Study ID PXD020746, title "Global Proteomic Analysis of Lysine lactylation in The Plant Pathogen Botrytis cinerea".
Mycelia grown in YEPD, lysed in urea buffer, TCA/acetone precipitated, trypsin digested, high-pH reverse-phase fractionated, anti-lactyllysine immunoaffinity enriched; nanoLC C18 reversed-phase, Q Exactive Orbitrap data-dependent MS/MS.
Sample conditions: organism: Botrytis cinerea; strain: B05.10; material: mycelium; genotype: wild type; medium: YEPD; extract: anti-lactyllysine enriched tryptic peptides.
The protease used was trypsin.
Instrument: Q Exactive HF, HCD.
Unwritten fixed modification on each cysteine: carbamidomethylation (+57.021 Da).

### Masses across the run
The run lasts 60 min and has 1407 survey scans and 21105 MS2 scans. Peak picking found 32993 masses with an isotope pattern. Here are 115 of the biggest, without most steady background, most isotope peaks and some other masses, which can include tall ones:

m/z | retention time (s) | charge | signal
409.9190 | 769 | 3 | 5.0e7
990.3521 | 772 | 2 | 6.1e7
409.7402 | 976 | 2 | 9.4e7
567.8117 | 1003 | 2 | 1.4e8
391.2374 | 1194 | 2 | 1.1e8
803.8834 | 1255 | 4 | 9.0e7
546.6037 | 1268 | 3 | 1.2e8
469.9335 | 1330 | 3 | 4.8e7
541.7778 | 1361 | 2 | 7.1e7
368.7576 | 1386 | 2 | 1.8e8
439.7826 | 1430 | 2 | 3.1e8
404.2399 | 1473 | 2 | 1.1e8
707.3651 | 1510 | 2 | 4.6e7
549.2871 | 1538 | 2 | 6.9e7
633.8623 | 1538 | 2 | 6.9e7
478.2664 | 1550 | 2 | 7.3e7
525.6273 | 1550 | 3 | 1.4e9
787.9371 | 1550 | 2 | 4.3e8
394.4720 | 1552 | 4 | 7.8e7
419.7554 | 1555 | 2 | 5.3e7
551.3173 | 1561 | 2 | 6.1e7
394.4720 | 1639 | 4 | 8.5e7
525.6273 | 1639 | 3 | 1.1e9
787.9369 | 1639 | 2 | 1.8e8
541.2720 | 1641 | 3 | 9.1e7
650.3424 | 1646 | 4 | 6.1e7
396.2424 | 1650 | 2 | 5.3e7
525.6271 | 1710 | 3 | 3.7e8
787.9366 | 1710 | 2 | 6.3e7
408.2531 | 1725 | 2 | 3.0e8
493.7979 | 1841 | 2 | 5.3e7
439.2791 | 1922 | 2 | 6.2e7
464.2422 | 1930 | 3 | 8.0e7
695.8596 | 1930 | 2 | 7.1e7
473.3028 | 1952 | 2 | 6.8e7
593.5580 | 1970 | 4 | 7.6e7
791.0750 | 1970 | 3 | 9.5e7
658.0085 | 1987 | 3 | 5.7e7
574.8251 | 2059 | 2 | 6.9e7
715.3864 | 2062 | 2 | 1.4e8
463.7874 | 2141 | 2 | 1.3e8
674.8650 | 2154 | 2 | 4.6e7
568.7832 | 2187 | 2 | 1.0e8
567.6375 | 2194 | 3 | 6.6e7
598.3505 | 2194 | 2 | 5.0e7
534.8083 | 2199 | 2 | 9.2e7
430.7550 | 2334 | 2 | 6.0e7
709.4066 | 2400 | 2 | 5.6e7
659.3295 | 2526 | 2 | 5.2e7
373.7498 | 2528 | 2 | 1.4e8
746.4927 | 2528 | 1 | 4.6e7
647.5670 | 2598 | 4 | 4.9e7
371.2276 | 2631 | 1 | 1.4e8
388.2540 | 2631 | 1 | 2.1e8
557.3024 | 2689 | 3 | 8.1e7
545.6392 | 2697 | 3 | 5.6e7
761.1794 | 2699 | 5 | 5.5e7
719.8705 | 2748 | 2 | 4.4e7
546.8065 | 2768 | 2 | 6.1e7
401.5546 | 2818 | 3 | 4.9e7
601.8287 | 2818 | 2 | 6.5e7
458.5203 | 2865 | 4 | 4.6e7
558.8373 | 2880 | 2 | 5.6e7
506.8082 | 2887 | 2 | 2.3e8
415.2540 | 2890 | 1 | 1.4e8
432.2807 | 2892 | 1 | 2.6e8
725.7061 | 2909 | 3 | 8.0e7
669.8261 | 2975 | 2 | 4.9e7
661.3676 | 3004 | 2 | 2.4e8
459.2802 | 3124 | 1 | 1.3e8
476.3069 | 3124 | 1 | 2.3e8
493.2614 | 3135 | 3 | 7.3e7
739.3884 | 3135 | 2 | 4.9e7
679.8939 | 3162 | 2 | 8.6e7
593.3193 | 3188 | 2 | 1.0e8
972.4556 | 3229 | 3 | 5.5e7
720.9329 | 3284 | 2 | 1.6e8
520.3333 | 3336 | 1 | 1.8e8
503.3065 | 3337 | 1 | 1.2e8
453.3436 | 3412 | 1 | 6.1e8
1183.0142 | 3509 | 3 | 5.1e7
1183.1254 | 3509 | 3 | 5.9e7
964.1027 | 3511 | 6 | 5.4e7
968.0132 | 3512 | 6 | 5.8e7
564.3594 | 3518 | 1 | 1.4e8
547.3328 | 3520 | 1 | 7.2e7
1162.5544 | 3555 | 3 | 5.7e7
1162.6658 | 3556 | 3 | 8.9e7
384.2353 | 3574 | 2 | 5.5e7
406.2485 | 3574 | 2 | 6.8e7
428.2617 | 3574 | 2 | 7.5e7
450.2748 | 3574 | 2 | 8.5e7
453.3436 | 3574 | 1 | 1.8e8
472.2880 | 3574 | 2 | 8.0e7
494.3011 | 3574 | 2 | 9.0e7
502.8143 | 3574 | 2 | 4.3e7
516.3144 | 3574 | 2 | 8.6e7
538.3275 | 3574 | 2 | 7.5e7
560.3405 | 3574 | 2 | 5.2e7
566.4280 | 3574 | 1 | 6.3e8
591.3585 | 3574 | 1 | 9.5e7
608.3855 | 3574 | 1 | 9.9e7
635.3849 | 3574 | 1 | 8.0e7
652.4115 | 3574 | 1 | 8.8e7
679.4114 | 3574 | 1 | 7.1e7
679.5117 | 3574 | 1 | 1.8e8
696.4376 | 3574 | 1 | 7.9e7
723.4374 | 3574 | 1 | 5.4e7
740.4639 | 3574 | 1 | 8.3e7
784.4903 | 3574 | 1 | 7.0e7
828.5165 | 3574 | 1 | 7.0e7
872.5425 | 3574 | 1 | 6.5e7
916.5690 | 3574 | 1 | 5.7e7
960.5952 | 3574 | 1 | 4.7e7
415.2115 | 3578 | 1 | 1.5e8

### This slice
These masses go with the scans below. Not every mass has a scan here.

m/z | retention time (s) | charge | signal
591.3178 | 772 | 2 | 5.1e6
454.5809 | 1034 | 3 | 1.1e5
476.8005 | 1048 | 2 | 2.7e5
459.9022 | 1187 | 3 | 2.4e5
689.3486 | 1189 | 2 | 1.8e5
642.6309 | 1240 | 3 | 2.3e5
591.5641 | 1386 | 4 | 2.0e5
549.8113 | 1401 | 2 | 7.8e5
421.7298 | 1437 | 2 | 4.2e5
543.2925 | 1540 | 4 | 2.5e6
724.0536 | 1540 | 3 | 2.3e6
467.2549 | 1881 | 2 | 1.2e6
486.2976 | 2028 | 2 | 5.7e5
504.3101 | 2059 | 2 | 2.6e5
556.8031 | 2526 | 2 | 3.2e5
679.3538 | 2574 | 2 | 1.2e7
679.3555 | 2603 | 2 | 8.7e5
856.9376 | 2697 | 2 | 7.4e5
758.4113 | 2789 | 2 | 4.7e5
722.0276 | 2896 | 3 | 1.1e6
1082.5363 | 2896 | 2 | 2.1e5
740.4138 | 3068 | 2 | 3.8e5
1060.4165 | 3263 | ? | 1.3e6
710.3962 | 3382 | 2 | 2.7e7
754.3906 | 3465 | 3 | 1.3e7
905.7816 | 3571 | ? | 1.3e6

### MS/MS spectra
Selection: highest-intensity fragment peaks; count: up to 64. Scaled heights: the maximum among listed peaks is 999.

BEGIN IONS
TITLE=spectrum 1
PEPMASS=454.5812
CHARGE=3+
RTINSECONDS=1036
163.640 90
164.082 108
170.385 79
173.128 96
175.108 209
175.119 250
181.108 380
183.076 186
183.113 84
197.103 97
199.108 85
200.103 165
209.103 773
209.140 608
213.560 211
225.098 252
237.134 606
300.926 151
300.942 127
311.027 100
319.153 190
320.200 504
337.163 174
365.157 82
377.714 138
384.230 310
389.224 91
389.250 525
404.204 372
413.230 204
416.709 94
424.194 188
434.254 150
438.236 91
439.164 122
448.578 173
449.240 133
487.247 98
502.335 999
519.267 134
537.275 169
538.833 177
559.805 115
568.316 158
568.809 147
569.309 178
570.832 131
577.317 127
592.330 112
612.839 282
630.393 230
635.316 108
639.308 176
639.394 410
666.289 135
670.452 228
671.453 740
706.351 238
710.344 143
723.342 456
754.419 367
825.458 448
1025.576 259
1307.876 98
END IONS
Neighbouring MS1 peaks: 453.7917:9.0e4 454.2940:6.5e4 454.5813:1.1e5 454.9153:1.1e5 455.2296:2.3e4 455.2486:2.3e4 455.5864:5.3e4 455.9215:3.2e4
Matched peaks:
175.119 → y1 +R
389.250 → y2 +K(hib)
502.335 → y3 +I
639.394 → y4 +H
320.200 → y4²⁺
754.419 → y5 +D
377.714 → y5²⁺
825.458 → y6 +A
413.230 → y6²⁺
1025.576 → y8 +SI
577.317 → y9²⁺ +Q
612.839 → y10²⁺ +A
209.103 → b2 +HA
337.163 → b3 +Q
424.194 → b4 +S
537.275 → b5 +I
723.342 → b7 +AD
487.247 → b9²⁺ +HI
568.316 → y9-H2O²⁺
568.809 → y9-NH3²⁺
319.153 → b3-H2O
519.267 → b5-H2O
181.108 → a2
448.578 → precursor-H2O³⁺
200.103 → AQ internal
569.309 → y9-NH3²⁺+i
Peptide: HAQSIADHIK(hib)R - very likely, 90%

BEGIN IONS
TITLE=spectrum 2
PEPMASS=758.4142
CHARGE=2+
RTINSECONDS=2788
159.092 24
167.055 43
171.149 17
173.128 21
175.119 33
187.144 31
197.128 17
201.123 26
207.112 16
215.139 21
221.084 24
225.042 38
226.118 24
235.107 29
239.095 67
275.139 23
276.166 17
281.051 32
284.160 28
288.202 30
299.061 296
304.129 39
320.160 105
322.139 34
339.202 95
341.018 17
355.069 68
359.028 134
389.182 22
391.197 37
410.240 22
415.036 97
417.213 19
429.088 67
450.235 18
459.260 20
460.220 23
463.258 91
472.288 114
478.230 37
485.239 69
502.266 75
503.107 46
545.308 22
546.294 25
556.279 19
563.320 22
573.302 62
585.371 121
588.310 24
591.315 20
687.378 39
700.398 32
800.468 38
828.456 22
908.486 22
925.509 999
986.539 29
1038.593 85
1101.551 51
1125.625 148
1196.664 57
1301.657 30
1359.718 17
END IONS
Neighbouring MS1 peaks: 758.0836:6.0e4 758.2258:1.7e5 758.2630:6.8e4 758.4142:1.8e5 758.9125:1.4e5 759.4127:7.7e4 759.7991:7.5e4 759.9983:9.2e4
Matched peaks:
175.119 → y1 +R
276.166 → y2 +T
472.288 → y4 +PV
585.371 → y5 +L
700.398 → y6 +D
828.456 → y7 +Q
925.509 → y8 +P
463.258 → y8²⁺
1038.593 → y9 +L
1125.625 → y10 +S
563.320 → y10²⁺
1196.664 → y11 +A
1359.718 → y12 +Y
320.160 → b3 +GVY
391.197 → b4 +A
478.230 → b5 +S
591.315 → b6 +L
908.486 → y8-NH3
460.220 → b5-H2O
573.302 → b6-H2O
450.235 → a5
173.128 → SL-CO internal
197.128 → PV internal
201.123 → SL internal
207.112 → YA-CO internal
226.118 → PQ internal
235.107 → YA internal
304.129 → YAS-H2O internal
322.139 → YAS internal
339.202 → LPQ internal
Peptide: GVYASLPQDLPVTR - near certain, 99%

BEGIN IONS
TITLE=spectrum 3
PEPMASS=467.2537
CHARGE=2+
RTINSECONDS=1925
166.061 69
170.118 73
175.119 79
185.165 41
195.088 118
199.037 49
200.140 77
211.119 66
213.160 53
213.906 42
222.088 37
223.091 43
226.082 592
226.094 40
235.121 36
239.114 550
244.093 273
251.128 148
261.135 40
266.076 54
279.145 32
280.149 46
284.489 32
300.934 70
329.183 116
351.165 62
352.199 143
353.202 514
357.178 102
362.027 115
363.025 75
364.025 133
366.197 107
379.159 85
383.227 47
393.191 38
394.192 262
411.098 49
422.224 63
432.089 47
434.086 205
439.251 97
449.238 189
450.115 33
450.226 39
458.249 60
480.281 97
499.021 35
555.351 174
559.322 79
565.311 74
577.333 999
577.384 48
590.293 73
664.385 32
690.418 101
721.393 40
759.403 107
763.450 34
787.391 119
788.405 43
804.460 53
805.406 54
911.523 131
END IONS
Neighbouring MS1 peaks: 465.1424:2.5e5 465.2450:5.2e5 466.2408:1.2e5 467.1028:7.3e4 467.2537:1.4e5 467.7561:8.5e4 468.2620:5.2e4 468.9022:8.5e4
Matched peaks:
175.119 → y1 +R
577.333 → y4 +SK(hib)T
690.418 → y5 +I
244.093 → b2 +DQ
357.178 → b3 +I
559.322 → y4-H2O
226.082 → b2-H2O
329.183 → a3
458.249 → precursor-H2O²⁺
Peptide: DQISK(hib)TR - long shot, 35%; or something unlisted - likely, 65%

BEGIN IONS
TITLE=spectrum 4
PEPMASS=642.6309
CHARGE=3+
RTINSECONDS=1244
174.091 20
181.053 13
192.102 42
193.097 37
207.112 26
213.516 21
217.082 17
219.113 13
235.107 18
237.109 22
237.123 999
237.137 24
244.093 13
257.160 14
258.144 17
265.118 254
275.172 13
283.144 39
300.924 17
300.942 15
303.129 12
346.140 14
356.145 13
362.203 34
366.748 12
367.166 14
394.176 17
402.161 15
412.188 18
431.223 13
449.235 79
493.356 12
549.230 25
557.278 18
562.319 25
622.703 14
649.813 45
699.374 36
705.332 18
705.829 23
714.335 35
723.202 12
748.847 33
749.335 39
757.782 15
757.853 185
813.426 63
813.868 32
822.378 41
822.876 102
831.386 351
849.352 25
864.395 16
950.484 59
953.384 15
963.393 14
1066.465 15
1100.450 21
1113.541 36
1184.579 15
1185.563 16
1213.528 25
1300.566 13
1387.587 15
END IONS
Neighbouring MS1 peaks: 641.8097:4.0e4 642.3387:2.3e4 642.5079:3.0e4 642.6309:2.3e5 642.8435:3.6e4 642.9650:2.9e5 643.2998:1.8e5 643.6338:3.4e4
Matched peaks:
275.172 → y2 +QK
362.203 → y3 +S
449.235 → y4 +S
562.319 → y5 +L
699.374 → y6 +H
813.426 → y7 +N
950.484 → y8 +H
1113.541 → y9 +Y
557.278 → y9²⁺
1184.579 → y10 +A
649.813 → y11²⁺ +N
714.335 → y12²⁺ +E
757.853 → y13²⁺ +S
831.386 → y14²⁺ +F
265.118 → b2 +TY
412.188 → b3 +F
257.160 → y2-H2O
258.144 → y2-NH3
431.223 → y4-H2O
705.332 → y12-H2O²⁺
705.829 → y12-NH3²⁺
748.847 → y13-H2O²⁺
749.335 → y13-NH3²⁺
822.378 → y14-H2O²⁺
822.876 → y14-NH3²⁺
394.176 → b3-H2O
237.123 → a2
207.112 → FS-CO internal
217.082 → SE internal
235.107 → FS internal
244.093 → EN internal
303.129 → SSQ internal
402.161 → SENA internal
Peptide: TYFSENAYHNHLSSQK - near certain, 99%

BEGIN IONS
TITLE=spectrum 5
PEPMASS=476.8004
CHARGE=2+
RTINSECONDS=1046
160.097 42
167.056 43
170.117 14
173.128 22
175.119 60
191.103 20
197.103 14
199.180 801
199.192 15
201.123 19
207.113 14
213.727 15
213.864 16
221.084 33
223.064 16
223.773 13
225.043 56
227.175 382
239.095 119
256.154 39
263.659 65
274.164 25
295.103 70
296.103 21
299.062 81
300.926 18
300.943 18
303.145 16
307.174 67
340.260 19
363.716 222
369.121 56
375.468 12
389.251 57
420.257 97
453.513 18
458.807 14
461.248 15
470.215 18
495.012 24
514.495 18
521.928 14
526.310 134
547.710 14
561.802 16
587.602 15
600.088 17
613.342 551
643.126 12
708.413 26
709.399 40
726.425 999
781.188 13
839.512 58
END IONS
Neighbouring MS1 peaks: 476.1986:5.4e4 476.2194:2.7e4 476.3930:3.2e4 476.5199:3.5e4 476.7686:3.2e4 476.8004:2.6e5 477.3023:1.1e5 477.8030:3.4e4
Matched peaks:
175.119 → y1 +R
389.251 → y2 +K(hib)
526.310 → y3 +H
613.342 → y4 +S
307.174 → y4²⁺
726.425 → y5 +I
363.716 → y5²⁺
839.512 → y6 +I
420.257 → y6²⁺
227.175 → b2 +LI
340.260 → b3 +I
708.413 → y5-H2O
709.399 → y5-NH3
199.180 → a2
173.128 → IS-CO internal
201.123 → IS internal
Peptide: LIISHK(hib)R - very likely, 90%

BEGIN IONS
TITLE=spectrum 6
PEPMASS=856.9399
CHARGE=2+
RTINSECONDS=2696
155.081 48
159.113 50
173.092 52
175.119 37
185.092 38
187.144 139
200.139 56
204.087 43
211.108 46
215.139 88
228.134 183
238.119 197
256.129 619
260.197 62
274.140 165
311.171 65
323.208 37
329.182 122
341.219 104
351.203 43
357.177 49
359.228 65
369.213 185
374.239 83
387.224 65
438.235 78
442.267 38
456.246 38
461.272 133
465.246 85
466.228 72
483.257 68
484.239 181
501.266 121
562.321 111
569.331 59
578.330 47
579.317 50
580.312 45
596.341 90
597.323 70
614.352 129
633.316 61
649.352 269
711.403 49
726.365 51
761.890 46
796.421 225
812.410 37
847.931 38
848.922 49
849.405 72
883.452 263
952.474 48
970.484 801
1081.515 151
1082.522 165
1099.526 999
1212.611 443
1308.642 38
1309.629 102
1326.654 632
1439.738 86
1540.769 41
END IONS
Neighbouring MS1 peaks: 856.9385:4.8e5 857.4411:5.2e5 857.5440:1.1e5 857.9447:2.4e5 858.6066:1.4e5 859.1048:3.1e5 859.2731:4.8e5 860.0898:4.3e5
Matched peaks:
260.197 → y2 +IK
374.239 → y3 +N
461.272 → y4 +S
562.321 → y5 +T
649.352 → y6 +S
796.421 → y7 +F
883.452 → y8 +S
970.484 → y9 +S
1099.526 → y10 +E
1212.611 → y11 +L
1326.654 → y12 +N
1439.738 → y13 +L
173.092 → b2 +AT
274.140 → b3 +T
387.224 → b4 +L
501.266 → b5 +N
614.352 → b6 +L
952.474 → y9-H2O
1081.515 → y10-H2O
1308.642 → y12-H2O
1309.629 → y12-NH3
761.890 → y14-H2O²⁺
155.081 → b2-H2O
256.129 → b3-H2O
369.213 → b4-H2O
483.257 → b5-H2O
484.239 → b5-NH3
596.341 → b6-H2O
597.323 → b6-NH3
726.365 → b7-NH3
812.410 → b8-H2O
359.228 → a4
847.931 → precursor-H2O²⁺
187.144 → TL-CO internal
200.139 → LN-CO internal
215.139 → TL internal
228.134 → LN internal
311.171 → TLN-H2O internal
329.182 → TLN internal
341.219 → LNL internal
357.177 → NLE internal
442.267 → TLNL internal
1082.522 → y10-H2O+i
Peptide: ATTLNLESSFSTSNIK - near certain, 99%

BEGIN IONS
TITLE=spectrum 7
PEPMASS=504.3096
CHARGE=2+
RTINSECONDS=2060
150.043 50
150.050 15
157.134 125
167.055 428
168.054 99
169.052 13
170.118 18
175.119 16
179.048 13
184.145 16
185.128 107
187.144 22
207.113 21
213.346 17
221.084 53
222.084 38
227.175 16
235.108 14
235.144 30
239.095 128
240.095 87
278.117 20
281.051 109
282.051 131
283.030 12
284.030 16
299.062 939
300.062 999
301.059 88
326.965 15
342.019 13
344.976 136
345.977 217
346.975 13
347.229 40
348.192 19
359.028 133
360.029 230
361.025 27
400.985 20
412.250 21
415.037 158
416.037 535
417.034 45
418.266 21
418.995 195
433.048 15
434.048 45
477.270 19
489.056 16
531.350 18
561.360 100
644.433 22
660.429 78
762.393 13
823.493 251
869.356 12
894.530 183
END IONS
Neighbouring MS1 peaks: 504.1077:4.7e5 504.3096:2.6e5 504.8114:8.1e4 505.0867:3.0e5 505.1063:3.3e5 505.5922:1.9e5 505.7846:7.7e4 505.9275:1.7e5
Matched peaks:
347.229 → y3 +SLK
561.360 → y4 +K(hib)
660.429 → y5 +V
823.493 → y6 +Y
412.250 → y6²⁺
894.530 → y7 +A
185.128 → b2 +IA
348.192 → b3 +Y
157.134 → a2
Peptide: IAYVK(hib)SLK - toss-up, 40%; or something unlisted - toss-up, 60%

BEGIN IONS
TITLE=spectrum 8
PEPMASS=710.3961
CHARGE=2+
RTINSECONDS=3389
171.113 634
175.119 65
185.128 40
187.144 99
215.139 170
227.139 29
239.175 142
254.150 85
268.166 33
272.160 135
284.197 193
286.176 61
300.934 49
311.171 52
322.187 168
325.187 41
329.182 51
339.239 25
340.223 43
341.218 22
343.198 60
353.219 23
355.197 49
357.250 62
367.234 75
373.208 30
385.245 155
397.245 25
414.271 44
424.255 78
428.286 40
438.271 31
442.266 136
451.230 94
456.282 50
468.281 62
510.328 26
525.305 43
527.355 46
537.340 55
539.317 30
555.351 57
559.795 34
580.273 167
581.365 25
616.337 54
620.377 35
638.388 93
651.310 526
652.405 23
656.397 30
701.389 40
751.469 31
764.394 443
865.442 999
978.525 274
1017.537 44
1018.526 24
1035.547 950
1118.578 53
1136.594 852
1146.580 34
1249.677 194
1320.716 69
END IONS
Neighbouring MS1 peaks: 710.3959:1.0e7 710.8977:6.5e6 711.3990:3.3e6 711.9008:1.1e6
Matched peaks:
175.119 → y1 +R
322.187 → y2 +F
451.230 → y3 +E
580.273 → y4 +E
651.310 → y5 +A
764.394 → y6 +I
865.442 → y7 +T
978.525 → y8 +L
1035.547 → y9 +G
1136.594 → y10 +T
1249.677 → y11 +L
1320.716 → y12 +A
171.113 → b2 +VA
284.197 → b3 +L
385.245 → b4 +T
442.266 → b5 +G
555.351 → b6 +L
656.397 → b7 +T
1017.537 → y9-H2O
1018.526 → y9-NH3
1118.578 → y10-H2O
559.795 → y10-H2O²⁺
616.337 → y11-H2O²⁺
367.234 → b4-H2O
424.255 → b5-H2O
537.340 → b6-H2O
638.388 → b7-H2O
751.469 → b8-H2O
357.250 → a4
414.271 → a5
527.355 → a6
701.389 → precursor-H2O²⁺
185.128 → AL internal
187.144 → LT-CO internal
215.139 → LT internal
254.150 → LTG-H2O internal
268.166 → ALT-H2O internal
272.160 → LTG internal
286.176 → ALT internal
343.198 → ALTG internal
373.208 → TGLT internal
Peptide: VALTGLTIAEEFR - near certain, 99%

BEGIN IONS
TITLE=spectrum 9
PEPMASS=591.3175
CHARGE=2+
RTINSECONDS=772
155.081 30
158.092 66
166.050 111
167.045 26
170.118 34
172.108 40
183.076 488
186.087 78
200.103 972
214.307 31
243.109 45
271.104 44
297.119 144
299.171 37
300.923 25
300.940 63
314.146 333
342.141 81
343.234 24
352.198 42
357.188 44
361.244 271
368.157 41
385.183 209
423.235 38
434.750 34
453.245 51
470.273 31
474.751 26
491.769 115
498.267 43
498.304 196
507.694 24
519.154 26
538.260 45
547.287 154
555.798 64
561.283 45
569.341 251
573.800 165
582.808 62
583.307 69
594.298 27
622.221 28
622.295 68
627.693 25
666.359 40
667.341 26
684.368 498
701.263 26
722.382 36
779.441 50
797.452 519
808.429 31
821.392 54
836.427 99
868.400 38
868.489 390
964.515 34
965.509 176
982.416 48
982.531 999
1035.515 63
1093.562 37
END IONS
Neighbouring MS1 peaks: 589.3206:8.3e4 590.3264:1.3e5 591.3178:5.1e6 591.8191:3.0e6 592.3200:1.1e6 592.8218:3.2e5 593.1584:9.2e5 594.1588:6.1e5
Matched peaks:
361.244 → y2 +K(hib)K
498.304 → y3 +H
569.341 → y4 +A
684.368 → y5 +D
797.452 → y6 +L
868.489 → y7 +A
434.750 → y7²⁺
982.531 → y8 +N
491.769 → y8²⁺
555.798 → y9²⁺ +Q
200.103 → b2 +AQ
314.146 → b3 +N
385.183 → b4 +A
498.267 → b5 +L
821.392 → b8 +DAH
1035.515 → b9 +K(hib)
343.234 → y2-H2O
666.359 → y5-H2O
667.341 → y5-NH3
779.441 → y6-H2O
964.515 → y8-H2O
965.509 → y8-NH3
1093.562 → y9-NH3
547.287 → y9-NH3²⁺
183.076 → b2-NH3
297.119 → b3-NH3
368.157 → b4-NH3
172.108 → a2
357.188 → a4
470.273 → a5
582.808 → precursor-NH3²⁺
158.092 → NA-CO internal
186.087 → NA internal
243.109 → QN internal
299.171 → NAL internal
352.198 → HK(hib) internal
423.235 → AHK(hib) internal
538.260 → DAHK(hib) internal
583.307 → precursor-NH3²⁺+i
Peptide: AQNALDAHK(hib)K - likely, 80%; or AQNALDAHKK(hib) - long shot, 10%

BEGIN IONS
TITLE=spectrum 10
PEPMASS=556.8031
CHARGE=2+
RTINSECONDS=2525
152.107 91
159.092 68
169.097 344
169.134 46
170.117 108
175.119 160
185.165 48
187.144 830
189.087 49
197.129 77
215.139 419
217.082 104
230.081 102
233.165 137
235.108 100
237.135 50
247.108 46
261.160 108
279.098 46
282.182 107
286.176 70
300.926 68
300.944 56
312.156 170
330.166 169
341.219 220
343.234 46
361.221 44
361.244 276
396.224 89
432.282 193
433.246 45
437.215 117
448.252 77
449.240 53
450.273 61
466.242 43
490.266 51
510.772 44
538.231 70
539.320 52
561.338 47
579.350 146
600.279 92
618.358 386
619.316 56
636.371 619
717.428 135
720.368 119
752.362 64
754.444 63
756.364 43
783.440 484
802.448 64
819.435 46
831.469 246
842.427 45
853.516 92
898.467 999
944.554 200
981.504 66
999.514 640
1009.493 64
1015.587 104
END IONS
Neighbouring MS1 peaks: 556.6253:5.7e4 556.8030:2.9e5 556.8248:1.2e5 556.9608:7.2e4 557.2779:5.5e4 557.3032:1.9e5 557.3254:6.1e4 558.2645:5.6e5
Matched peaks:
361.244 → y2 +K(hib)K
432.282 → y3 +A
579.350 → y4 +F
636.371 → y5 +G
783.440 → y6 +F
898.467 → y7 +D
999.514 → y8 +T
215.139 → b2 +LT
330.166 → b3 +D
752.362 → b7
343.234 → y2-H2O
561.338 → y4-H2O
981.504 → y8-H2O
197.129 → b2-H2O
312.156 → b3-H2O
187.144 → a2
189.087 → TD-CO internal
217.082 → TD internal
286.176 → AK(hib) internal
433.246 → FAK(hib) internal
490.266 → GFAK(hib) internal
Peptide: LTDFGFAK(hib)K - toss-up, 45%; or ITDFGFAK(hib)K - toss-up, 45%; or something unlisted - long shot, 10%

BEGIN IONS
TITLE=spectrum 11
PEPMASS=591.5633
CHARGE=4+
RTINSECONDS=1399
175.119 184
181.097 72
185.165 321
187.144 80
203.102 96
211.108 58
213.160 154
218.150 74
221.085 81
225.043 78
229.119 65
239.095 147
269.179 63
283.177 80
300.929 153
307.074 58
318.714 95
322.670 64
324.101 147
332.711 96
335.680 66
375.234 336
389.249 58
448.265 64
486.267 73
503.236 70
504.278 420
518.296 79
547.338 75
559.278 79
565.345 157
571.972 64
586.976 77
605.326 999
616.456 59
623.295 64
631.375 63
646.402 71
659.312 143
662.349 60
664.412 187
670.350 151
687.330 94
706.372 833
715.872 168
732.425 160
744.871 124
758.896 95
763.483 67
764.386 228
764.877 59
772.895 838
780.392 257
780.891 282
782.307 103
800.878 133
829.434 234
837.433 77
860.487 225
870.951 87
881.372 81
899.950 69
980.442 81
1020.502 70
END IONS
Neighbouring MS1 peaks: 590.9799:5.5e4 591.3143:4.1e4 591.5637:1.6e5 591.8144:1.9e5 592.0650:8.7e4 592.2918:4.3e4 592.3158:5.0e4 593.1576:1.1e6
Matched peaks:
175.119 → y1 +R
375.234 → y3 +SL
504.278 → y4 +E
605.326 → y5 +T
706.372 → y6 +T
800.878 → y14²⁺
899.950 → y16²⁺ +VV
565.345 → b5
283.177 → b5²⁺
664.412 → b6 +V
332.711 → b6²⁺
763.483 → b7 +V
715.872 → b13²⁺
772.895 → b14²⁺ +N
829.434 → b15²⁺ +I
586.976 → b16³⁺ +T
486.267 → y4-H2O
448.265 → b4-H2O
547.338 → b5-H2O
646.402 → b6-H2O
764.386 → b14-NH3²⁺
870.951 → b16-H2O²⁺
203.102 → TT internal
Peptide: KVHTVVVSAQHDENITTESLR - near certain, 99%

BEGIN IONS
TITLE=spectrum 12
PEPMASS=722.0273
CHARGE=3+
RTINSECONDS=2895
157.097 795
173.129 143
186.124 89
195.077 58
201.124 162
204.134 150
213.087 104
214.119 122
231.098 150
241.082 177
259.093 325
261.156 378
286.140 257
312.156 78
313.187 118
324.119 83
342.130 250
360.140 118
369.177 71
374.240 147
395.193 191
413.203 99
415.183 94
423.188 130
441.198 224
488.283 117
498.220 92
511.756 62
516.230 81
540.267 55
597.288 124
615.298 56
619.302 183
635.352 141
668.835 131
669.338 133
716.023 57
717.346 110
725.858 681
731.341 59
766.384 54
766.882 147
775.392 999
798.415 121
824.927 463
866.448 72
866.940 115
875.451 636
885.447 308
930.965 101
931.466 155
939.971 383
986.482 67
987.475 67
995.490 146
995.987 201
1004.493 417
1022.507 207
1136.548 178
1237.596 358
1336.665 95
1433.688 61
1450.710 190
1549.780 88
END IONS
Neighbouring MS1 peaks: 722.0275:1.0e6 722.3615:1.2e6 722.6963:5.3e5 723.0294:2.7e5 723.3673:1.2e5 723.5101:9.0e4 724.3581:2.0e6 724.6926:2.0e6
Matched peaks:
204.134 → y2 +GK
261.156 → y3 +G
374.240 → y4 +L
488.283 → y5 +N
635.352 → y6 +F
798.415 → y7 +Y
885.447 → y8 +S
1022.507 → y9 +H
511.756 → y9²⁺
1136.548 → y10 +N
1237.596 → y11 +T
619.302 → y11²⁺
1336.665 → y12 +V
668.835 → y12²⁺
1450.710 → y13 +N
725.858 → y13²⁺
1549.780 → y14 +V
775.392 → y14²⁺
824.927 → y15²⁺ +V
875.451 → y16²⁺ +T
939.971 → y17²⁺ +E
1004.493 → y18²⁺ +E
157.097 → b2 +GV
286.140 → b3 +E
415.183 → b4 +E
516.230 → b5 +T
615.298 → b6 +V
186.124 → y2-H2O
1433.688 → y13-NH3
717.346 → y13-NH3²⁺
766.384 → y14-H2O²⁺
766.882 → y14-NH3²⁺
866.448 → y16-H2O²⁺
866.940 → y16-NH3²⁺
930.965 → y17-H2O²⁺
931.466 → y17-NH3²⁺
995.490 → y18-H2O²⁺
995.987 → y18-NH3²⁺
498.220 → b5-H2O
597.288 → b6-H2O
716.023 → precursor-H2O³⁺
173.129 → TV-CO internal
201.124 → TV internal
213.087 → ET-H2O internal
214.119 → VN internal
231.098 → ET internal
241.082 → EE-H2O internal
259.093 → EE internal
313.187 → VVN internal
342.130 → EET-H2O internal
360.140 → EET internal
669.338 → y12²⁺+i
Peptide: GVEETVVNVTNHSYFNLGGK - near certain, 99%

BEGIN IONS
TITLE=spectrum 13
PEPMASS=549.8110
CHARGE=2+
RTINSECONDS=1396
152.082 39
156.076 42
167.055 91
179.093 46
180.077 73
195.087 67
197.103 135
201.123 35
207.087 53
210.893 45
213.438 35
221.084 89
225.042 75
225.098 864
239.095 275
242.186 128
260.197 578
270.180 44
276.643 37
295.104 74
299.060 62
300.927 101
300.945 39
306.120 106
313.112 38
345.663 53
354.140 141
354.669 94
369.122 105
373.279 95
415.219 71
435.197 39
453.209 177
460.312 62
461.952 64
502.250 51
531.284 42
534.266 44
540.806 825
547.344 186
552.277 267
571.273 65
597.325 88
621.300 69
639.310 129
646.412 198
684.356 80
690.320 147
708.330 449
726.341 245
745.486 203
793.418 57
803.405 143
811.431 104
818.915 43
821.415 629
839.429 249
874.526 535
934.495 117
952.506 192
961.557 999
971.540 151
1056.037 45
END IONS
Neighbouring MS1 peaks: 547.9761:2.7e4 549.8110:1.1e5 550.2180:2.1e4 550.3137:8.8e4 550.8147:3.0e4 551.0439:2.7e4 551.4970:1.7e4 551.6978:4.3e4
Matched peaks:
260.197 → y2 +IK
373.279 → y3 +I
460.312 → y4 +S
547.344 → y5 +S
646.412 → y6 +V
745.486 → y7 +V
874.526 → y8 +E
961.557 → y9 +S
225.098 → b2 +HS
354.140 → b3 +E
453.209 → b4 +V
552.277 → b5 +V
276.643 → b5²⁺
639.310 → b6 +S
726.341 → b7 +S
839.429 → b8 +I
952.506 → b9 +I
242.186 → y2-H2O
207.087 → b2-H2O
435.197 → b4-H2O
534.266 → b5-H2O
621.300 → b6-H2O
708.330 → b7-H2O
354.669 → b7-H2O²⁺
821.415 → b8-H2O
934.495 → b9-H2O
197.103 → a2
811.431 → a8
540.806 → precursor-H2O²⁺
201.123 → SI internal
415.219 → SEVV internal
Peptide: HSEVVSSIIK - near certain, 99%

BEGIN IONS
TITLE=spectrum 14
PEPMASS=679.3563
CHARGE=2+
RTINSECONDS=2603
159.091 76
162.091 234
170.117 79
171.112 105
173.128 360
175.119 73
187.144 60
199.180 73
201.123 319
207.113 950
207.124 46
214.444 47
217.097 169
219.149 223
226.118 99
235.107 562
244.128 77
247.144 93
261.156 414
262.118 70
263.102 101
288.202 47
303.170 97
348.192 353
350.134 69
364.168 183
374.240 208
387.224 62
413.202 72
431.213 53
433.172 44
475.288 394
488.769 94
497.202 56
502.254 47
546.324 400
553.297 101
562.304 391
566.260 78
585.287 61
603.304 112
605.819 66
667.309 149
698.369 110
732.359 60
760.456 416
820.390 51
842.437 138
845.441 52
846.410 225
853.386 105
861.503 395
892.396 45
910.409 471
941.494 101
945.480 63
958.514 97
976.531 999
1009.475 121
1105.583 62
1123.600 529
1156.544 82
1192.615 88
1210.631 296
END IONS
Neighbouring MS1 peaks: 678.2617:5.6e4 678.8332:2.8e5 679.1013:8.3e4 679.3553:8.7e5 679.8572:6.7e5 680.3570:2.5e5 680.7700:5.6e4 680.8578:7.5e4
Matched peaks:
261.156 → y2 +NK
374.240 → y3 +I
475.288 → y4 +T
546.324 → y5 +A
760.456 → y6 +K(hib)
861.503 → y7 +T
976.531 → y8 +D
488.769 → y8²⁺
1123.600 → y9 +F
562.304 → y9²⁺
1210.631 → y10 +S
605.819 → y10²⁺
235.107 → b2 +FS
497.202 → b4 +FD
244.128 → y2-NH3
958.514 → y8-H2O
1105.583 → y9-H2O
553.297 → y9-H2O²⁺
1192.615 → y10-H2O
217.097 → b2-H2O
364.168 → b3-H2O
207.113 → a2
263.102 → FD internal
350.134 → SFD internal
387.224 → TK(hib)A internal
413.202 → DTK(hib)-H2O internal
431.213 → DTK(hib) internal
502.254 → DTK(hib)A internal
Peptide: FSFDTK(hib)ATINK - very likely, 90%

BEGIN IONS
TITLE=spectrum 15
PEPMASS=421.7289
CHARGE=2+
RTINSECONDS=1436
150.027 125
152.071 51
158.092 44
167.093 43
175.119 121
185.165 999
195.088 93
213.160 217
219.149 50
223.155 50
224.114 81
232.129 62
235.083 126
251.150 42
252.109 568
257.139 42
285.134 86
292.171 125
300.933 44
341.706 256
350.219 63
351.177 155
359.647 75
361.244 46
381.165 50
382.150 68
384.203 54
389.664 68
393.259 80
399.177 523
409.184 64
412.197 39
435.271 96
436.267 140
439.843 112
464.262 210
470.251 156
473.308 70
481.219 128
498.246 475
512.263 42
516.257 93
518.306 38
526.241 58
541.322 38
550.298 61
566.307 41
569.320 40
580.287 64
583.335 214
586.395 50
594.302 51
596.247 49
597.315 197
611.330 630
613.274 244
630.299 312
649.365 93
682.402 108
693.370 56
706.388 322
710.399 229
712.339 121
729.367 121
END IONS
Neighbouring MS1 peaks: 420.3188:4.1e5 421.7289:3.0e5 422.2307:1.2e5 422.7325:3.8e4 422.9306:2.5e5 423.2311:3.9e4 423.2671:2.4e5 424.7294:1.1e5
Matched peaks:
232.129 → y2 +VN
516.257 → y4 +HF
630.299 → y5 +N
729.367 → y6 +V
213.160 → b2 +LV
464.262 → b4 +NH
611.330 → b5 +F
710.399 → b6 +V
498.246 → y4-H2O
613.274 → y5-NH3
712.339 → y6-NH3
594.302 → b5-NH3
693.370 → b6-NH3
185.165 → a2
436.267 → a4
583.335 → a5
682.402 → a6
351.177 → VNH internal
384.203 → HFV internal
399.177 → NHF internal
Peptide: LVNHFVN - near certain, 99%

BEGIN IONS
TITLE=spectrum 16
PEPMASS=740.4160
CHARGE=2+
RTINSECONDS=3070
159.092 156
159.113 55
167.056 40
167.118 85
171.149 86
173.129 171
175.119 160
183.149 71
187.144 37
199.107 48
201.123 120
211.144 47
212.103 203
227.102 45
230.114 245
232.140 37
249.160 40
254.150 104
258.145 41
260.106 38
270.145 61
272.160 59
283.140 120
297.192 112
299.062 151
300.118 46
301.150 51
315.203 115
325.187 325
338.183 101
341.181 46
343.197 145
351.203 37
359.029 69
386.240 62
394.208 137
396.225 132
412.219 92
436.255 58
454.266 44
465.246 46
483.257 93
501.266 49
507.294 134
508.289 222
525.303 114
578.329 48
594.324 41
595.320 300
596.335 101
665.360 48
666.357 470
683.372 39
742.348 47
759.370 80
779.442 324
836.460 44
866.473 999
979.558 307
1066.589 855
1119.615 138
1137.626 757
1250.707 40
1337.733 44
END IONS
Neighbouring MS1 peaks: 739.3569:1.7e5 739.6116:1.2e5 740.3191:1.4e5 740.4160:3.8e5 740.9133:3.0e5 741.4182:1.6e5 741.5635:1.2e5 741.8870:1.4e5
Matched peaks:
175.119 → y1 +R
338.183 → y2 +Y
508.289 → y4 +GI
595.320 → y5 +S
666.357 → y6 +A
779.442 → y7 +L
866.473 → y8 +S
979.558 → y9 +L
1066.589 → y10 +S
1137.626 → y11 +A
1250.707 → y12 +I
1337.733 → y13 +S
230.114 → b3 +AAS
343.197 → b4 +I
501.266 → b6 +AS
1119.615 → y11-H2O
212.103 → b3-H2O
325.187 → b4-H2O
396.225 → b5-H2O
483.257 → b6-H2O
596.335 → b7-H2O
683.372 → b8-H2O
315.203 → a4
173.129 → SI-CO internal
201.123 → SI internal
254.150 → ASI-H2O internal
258.145 → SGI internal
272.160 → ASI internal
Peptide: AASIASLSLASGIYR - very likely, 90%

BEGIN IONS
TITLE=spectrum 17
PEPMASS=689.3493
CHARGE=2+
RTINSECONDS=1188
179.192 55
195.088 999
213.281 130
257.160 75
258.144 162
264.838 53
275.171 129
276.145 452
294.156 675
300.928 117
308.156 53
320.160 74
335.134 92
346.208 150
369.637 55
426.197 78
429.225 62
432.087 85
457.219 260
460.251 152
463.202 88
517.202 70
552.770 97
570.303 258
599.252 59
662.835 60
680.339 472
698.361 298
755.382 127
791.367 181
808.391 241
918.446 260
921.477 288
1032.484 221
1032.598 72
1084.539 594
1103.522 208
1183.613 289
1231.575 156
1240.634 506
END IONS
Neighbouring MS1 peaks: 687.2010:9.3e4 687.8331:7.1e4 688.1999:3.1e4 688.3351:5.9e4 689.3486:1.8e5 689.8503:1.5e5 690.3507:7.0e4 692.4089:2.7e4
Matched peaks:
275.171 → y2 +QK
346.208 → y3 +A
460.251 → y4 +N
680.339 → y6 +GY
808.391 → y7 +Q
921.477 → y8 +L
1084.539 → y9 +Y
1183.613 → y10 +V
1240.634 → y11 +G
195.088 → b2 +HG
294.156 → b3 +V
457.219 → b4 +Y
570.303 → b5 +L
698.361 → b6 +Q
755.382 → b7 +G
918.446 → b8 +Y
1032.484 → b9 +N
1103.522 → b10 +A
1231.575 → b11 +Q
257.160 → y2-H2O
258.144 → y2-NH3
791.367 → y7-NH3
276.145 → b3-H2O
429.225 → a4
320.160 → GVY internal
335.134 → GYN internal
Peptide: HGVYLQGYNAQK - near certain, 99%

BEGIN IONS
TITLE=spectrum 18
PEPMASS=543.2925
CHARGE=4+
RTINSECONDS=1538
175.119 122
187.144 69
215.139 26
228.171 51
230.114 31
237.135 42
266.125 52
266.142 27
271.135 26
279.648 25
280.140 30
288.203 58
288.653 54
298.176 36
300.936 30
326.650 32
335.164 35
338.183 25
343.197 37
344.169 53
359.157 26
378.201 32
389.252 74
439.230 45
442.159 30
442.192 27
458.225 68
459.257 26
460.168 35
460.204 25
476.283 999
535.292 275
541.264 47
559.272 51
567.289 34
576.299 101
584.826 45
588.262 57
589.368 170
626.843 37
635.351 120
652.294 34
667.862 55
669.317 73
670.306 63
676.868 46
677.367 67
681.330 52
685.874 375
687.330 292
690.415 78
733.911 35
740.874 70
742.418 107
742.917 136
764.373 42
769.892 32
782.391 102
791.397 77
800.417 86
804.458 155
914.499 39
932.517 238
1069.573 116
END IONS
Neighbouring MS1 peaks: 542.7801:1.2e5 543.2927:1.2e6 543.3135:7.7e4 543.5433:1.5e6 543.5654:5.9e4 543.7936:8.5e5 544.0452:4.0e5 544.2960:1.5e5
Matched peaks:
175.119 → y1 +R
288.203 → y2 +I
389.252 → y3 +T
476.283 → y4 +S
589.368 → y5 +I
690.415 → y6 +T
804.458 → y7 +N
932.517 → y8 +Q
1069.573 → y9 +H
535.292 → y9²⁺
584.826 → y10²⁺ +V
635.351 → y11²⁺ +T
685.874 → y12²⁺ +T
742.418 → y13²⁺ +L
228.171 → b2 +VK
343.197 → b3 +D
458.225 → b4 +D
559.272 → b5 +T
280.140 → b5²⁺
687.330 → b6 +Q
344.169 → b6²⁺
800.417 → b7 +L
740.874 → b13²⁺
791.397 → b14²⁺ +T
459.257 → y4-NH3
676.868 → y12-H2O²⁺
677.367 → y12-NH3²⁺
541.264 → b5-H2O
271.135 → b5-H2O²⁺
669.317 → b6-H2O
670.306 → b6-NH3
335.164 → b6-H2O²⁺
187.144 → LT-CO internal
215.139 → LT internal
230.114 → TQ internal
237.135 → VH internal
266.125 → HQ internal
338.183 → TVH internal
359.157 → KDD internal
439.230 → TTVH internal
460.168 → DDTQ internal
460.204 → KDDT internal
742.917 → y13²⁺+i
Peptide: VKDDTQLTTVHQNTISTIR - near certain, 99%

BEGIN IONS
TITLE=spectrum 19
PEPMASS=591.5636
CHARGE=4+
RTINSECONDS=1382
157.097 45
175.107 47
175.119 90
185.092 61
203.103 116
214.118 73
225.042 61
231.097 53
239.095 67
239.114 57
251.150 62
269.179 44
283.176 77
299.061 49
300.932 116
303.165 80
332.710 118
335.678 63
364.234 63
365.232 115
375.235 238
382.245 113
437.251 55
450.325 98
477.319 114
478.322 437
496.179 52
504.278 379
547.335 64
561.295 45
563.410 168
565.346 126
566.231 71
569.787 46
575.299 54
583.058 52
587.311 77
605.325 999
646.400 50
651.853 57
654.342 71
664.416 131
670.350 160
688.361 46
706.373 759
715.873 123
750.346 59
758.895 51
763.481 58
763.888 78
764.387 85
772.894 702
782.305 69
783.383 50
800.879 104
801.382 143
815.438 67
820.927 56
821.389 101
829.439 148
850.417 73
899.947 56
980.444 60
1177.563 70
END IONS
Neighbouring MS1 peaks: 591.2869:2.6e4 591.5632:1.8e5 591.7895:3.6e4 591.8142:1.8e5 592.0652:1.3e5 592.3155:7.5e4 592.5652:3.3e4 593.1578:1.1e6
Same precursor as scan 11 and at about the same time. Recurring here: that scan's b15²⁺, y1, y3, y4, y5, y6, y14²⁺ and y16²⁺.
Matched peaks:
175.119 → y1 +R
375.235 → y3 +SL
504.278 → y4 +E
605.325 → y5 +T
303.165 → y5²⁺
706.373 → y6 +T
1177.563 → y10
800.879 → y14²⁺
850.417 → y15²⁺ +V
899.947 → y16²⁺ +V
365.232 → b3 +KVH
565.346 → b5 +TV
283.176 → b5²⁺
664.416 → b6 +V
332.710 → b6²⁺
763.481 → b7 +V
382.245 → b7²⁺
715.873 → b13²⁺
772.894 → b14²⁺ +N
829.439 → b15²⁺ +I
688.361 → y6-H2O
547.335 → b5-H2O
646.400 → b6-H2O
763.888 → b14-H2O²⁺
764.387 → b14-NH3²⁺
820.927 → b15-NH3²⁺
587.311 → precursor-NH3⁴⁺
175.107 → TT-CO internal
185.092 → TT-H2O internal
203.103 → TT internal
231.097 → TE internal
239.114 → HT internal
437.251 → VHTV internal
496.179 → HDEN internal
801.382 → y14²⁺+i
Peptide: KVHTVVVSAQHDENITTESLR - near certain, 99%

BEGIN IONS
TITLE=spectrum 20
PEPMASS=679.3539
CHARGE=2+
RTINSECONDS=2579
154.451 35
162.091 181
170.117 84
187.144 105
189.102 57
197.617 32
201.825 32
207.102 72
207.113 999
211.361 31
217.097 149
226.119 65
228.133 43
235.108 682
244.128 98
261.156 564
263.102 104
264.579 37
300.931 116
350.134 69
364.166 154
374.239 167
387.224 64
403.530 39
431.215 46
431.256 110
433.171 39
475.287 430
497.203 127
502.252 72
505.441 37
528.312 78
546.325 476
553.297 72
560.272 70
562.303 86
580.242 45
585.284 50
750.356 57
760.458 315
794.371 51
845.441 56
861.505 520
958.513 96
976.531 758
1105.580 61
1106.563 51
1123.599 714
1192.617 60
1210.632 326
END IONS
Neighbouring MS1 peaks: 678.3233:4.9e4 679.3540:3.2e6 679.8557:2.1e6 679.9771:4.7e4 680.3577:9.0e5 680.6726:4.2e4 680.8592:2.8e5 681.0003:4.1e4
Same precursor as scan 14 and at about the same time. The peaks in common include scan 14's y4, y5, y6, y7, y8, y9, y9²⁺ and y10.
Matched peaks:
261.156 → y2 +NK
374.239 → y3 +I
475.287 → y4 +T
546.325 → y5 +A
760.458 → y6 +K(hib)
861.505 → y7 +T
431.256 → y7²⁺
976.531 → y8 +D
1123.599 → y9 +F
562.303 → y9²⁺
1210.632 → y10 +S
235.108 → b2 +FS
497.203 → b4 +FD
244.128 → y2-NH3
528.312 → y5-H2O
958.513 → y8-H2O
1105.580 → y9-H2O
553.297 → y9-H2O²⁺
1192.617 → y10-H2O
217.097 → b2-H2O
364.166 → b3-H2O
580.242 → b5-H2O
794.371 → b6-H2O
207.113 → a2
228.133 → IN internal
263.102 → FD internal
350.134 → SFD internal
387.224 → TK(hib)A internal
431.215 → DTK(hib) internal
502.252 → DTK(hib)A internal
Peptide: FSFDTK(hib)ATINK - very likely, 90%

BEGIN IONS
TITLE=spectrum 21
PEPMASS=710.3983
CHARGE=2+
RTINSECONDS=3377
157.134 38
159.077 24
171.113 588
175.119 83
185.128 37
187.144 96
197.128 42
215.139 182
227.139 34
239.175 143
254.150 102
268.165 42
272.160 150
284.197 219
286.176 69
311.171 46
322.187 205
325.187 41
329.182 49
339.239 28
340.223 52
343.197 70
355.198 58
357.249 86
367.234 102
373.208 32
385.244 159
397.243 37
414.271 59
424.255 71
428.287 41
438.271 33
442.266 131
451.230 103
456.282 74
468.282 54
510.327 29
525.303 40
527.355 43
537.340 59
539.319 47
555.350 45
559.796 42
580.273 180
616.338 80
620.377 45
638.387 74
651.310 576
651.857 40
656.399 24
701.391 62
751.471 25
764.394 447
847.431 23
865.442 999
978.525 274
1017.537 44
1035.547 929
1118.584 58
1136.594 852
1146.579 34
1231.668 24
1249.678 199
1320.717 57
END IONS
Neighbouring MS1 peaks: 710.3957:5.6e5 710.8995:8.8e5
Same precursor as scan 8 and at about the same time. The peaks in common include that scan's y5, y6, y7, y8, y9, y10, y11 and y12.
Matched peaks:
175.119 → y1 +R
322.187 → y2 +F
451.230 → y3 +E
580.273 → y4 +E
651.310 → y5 +A
764.394 → y6 +I
865.442 → y7 +T
978.525 → y8 +L
1035.547 → y9 +G
1136.594 → y10 +T
1249.678 → y11 +L
1320.717 → y12 +A
171.113 → b2 +VA
284.197 → b3 +L
385.244 → b4 +T
442.266 → b5 +G
555.350 → b6 +L
656.399 → b7 +T
847.431 → y7-H2O
1017.537 → y9-H2O
1118.584 → y10-H2O
559.796 → y10-H2O²⁺
1231.668 → y11-H2O
616.338 → y11-H2O²⁺
651.857 → y12-H2O²⁺
367.234 → b4-H2O
424.255 → b5-H2O
537.340 → b6-H2O
638.387 → b7-H2O
751.471 → b8-H2O
357.249 → a4
414.271 → a5
527.355 → a6
701.391 → precursor-H2O²⁺
157.134 → AL-CO internal
159.077 → TG internal
185.128 → AL internal
187.144 → LT-CO internal
197.128 → LT-H2O internal
215.139 → LT internal
254.150 → LTG-H2O internal
268.165 → ALT-H2O internal
272.160 → LTG internal
286.176 → ALT internal
343.197 → ALTG internal
373.208 → TGLT internal
Peptide: VALTGLTIAEEFR - near certain, 99%

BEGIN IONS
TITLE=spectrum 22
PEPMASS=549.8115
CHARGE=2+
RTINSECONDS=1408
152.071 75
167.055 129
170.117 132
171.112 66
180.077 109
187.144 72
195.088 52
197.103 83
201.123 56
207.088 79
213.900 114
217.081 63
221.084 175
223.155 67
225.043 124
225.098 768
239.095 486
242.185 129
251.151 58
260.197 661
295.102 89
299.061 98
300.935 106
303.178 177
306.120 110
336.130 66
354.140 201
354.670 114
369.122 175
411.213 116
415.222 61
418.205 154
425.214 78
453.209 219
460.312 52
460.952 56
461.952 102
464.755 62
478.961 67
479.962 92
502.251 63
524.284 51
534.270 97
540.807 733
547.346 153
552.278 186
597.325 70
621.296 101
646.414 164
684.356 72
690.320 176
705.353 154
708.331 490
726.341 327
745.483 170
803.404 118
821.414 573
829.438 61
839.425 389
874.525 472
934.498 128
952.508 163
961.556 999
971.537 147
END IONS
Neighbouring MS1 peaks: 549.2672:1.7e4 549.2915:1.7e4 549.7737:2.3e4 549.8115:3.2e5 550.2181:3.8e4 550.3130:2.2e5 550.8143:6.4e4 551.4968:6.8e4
Same precursor as scan 13 and at about the same time. The peaks in common include that scan's b9, y2, y4, y5, y6, y7, y8 and y9.
Matched peaks:
260.197 → y2 +IK
460.312 → y4 +SI
547.346 → y5 +S
646.414 → y6 +V
745.483 → y7 +V
874.525 → y8 +E
961.556 → y9 +S
225.098 → b2 +HS
354.140 → b3 +E
453.209 → b4 +V
552.278 → b5 +V
726.341 → b7 +SS
839.425 → b8 +I
952.508 → b9 +I
242.185 → y2-H2O
207.088 → b2-H2O
336.130 → b3-H2O
534.270 → b5-H2O
621.296 → b6-H2O
708.331 → b7-H2O
354.670 → b7-H2O²⁺
821.414 → b8-H2O
411.213 → b8-H2O²⁺
934.498 → b9-H2O
197.103 → a2
425.214 → a4
524.284 → a5
540.807 → precursor-H2O²⁺
201.123 → SI internal
217.081 → SE internal
Peptide: HSEVVSSIIK - near certain, 99%

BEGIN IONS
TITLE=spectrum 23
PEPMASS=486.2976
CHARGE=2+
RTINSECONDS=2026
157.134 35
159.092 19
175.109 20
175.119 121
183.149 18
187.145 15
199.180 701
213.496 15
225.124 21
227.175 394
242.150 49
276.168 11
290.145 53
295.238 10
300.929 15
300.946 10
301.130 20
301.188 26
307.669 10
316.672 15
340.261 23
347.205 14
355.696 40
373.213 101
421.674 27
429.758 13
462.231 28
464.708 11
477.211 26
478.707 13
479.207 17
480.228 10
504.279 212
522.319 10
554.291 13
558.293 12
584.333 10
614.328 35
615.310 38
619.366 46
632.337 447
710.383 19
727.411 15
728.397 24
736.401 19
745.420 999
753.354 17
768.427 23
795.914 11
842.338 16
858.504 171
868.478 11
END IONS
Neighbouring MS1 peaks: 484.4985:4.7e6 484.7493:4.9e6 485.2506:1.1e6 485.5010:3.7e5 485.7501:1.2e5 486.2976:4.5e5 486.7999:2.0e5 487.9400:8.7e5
Matched peaks:
175.119 → y1 +R
290.145 → y2 +D
504.279 → y3 +K(hib)
632.337 → y4 +Q
316.672 → y4²⁺
745.420 → y5 +L
373.213 → y5²⁺
858.504 → y6 +L
429.758 → y6²⁺
227.175 → b2 +LL
340.261 → b3 +L
614.328 → y4-H2O
615.310 → y4-NH3
307.669 → y4-H2O²⁺
727.411 → y5-H2O
728.397 → y5-NH3
199.180 → a2
242.150 → LQ internal
Peptide: LLLQK(hib)DR - very likely, 90%

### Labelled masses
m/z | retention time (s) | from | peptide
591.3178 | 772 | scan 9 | AQNALDAHK(hib)K (site uncertain)
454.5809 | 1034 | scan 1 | HAQSIADHIK(hib)R
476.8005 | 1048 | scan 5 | LIISHK(hib)R
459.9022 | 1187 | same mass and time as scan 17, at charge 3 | HGVYLQGYNAQK
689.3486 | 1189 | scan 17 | HGVYLQGYNAQK
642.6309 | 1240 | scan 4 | TYFSENAYHNHLSSQK
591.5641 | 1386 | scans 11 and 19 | KVHTVVVSAQHDENITTESLR
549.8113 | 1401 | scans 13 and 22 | HSEVVSSIIK
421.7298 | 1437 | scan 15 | LVNHFVN
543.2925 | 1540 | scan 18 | VKDDTQLTTVHQNTISTIR
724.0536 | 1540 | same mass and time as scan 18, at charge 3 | VKDDTQLTTVHQNTISTIR
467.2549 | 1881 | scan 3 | DQISK(hib)TR (only a guess)
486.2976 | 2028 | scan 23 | LLLQK(hib)DR
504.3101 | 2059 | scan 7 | IAYVK(hib)SLK (only a guess)
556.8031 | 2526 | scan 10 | LTDFGFAK(hib)K (I or L uncertain)
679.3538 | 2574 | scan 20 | FSFDTK(hib)ATINK
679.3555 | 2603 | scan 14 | FSFDTK(hib)ATINK
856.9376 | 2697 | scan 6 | ATTLNLESSFSTSNIK
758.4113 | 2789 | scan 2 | GVYASLPQDLPVTR
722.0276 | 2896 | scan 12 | GVEETVVNVTNHSYFNLGGK
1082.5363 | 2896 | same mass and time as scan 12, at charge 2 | GVEETVVNVTNHSYFNLGGK
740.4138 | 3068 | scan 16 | AASIASLSLASGIYR
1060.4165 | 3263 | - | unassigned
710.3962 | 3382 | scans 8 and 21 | VALTGLTIAEEFR
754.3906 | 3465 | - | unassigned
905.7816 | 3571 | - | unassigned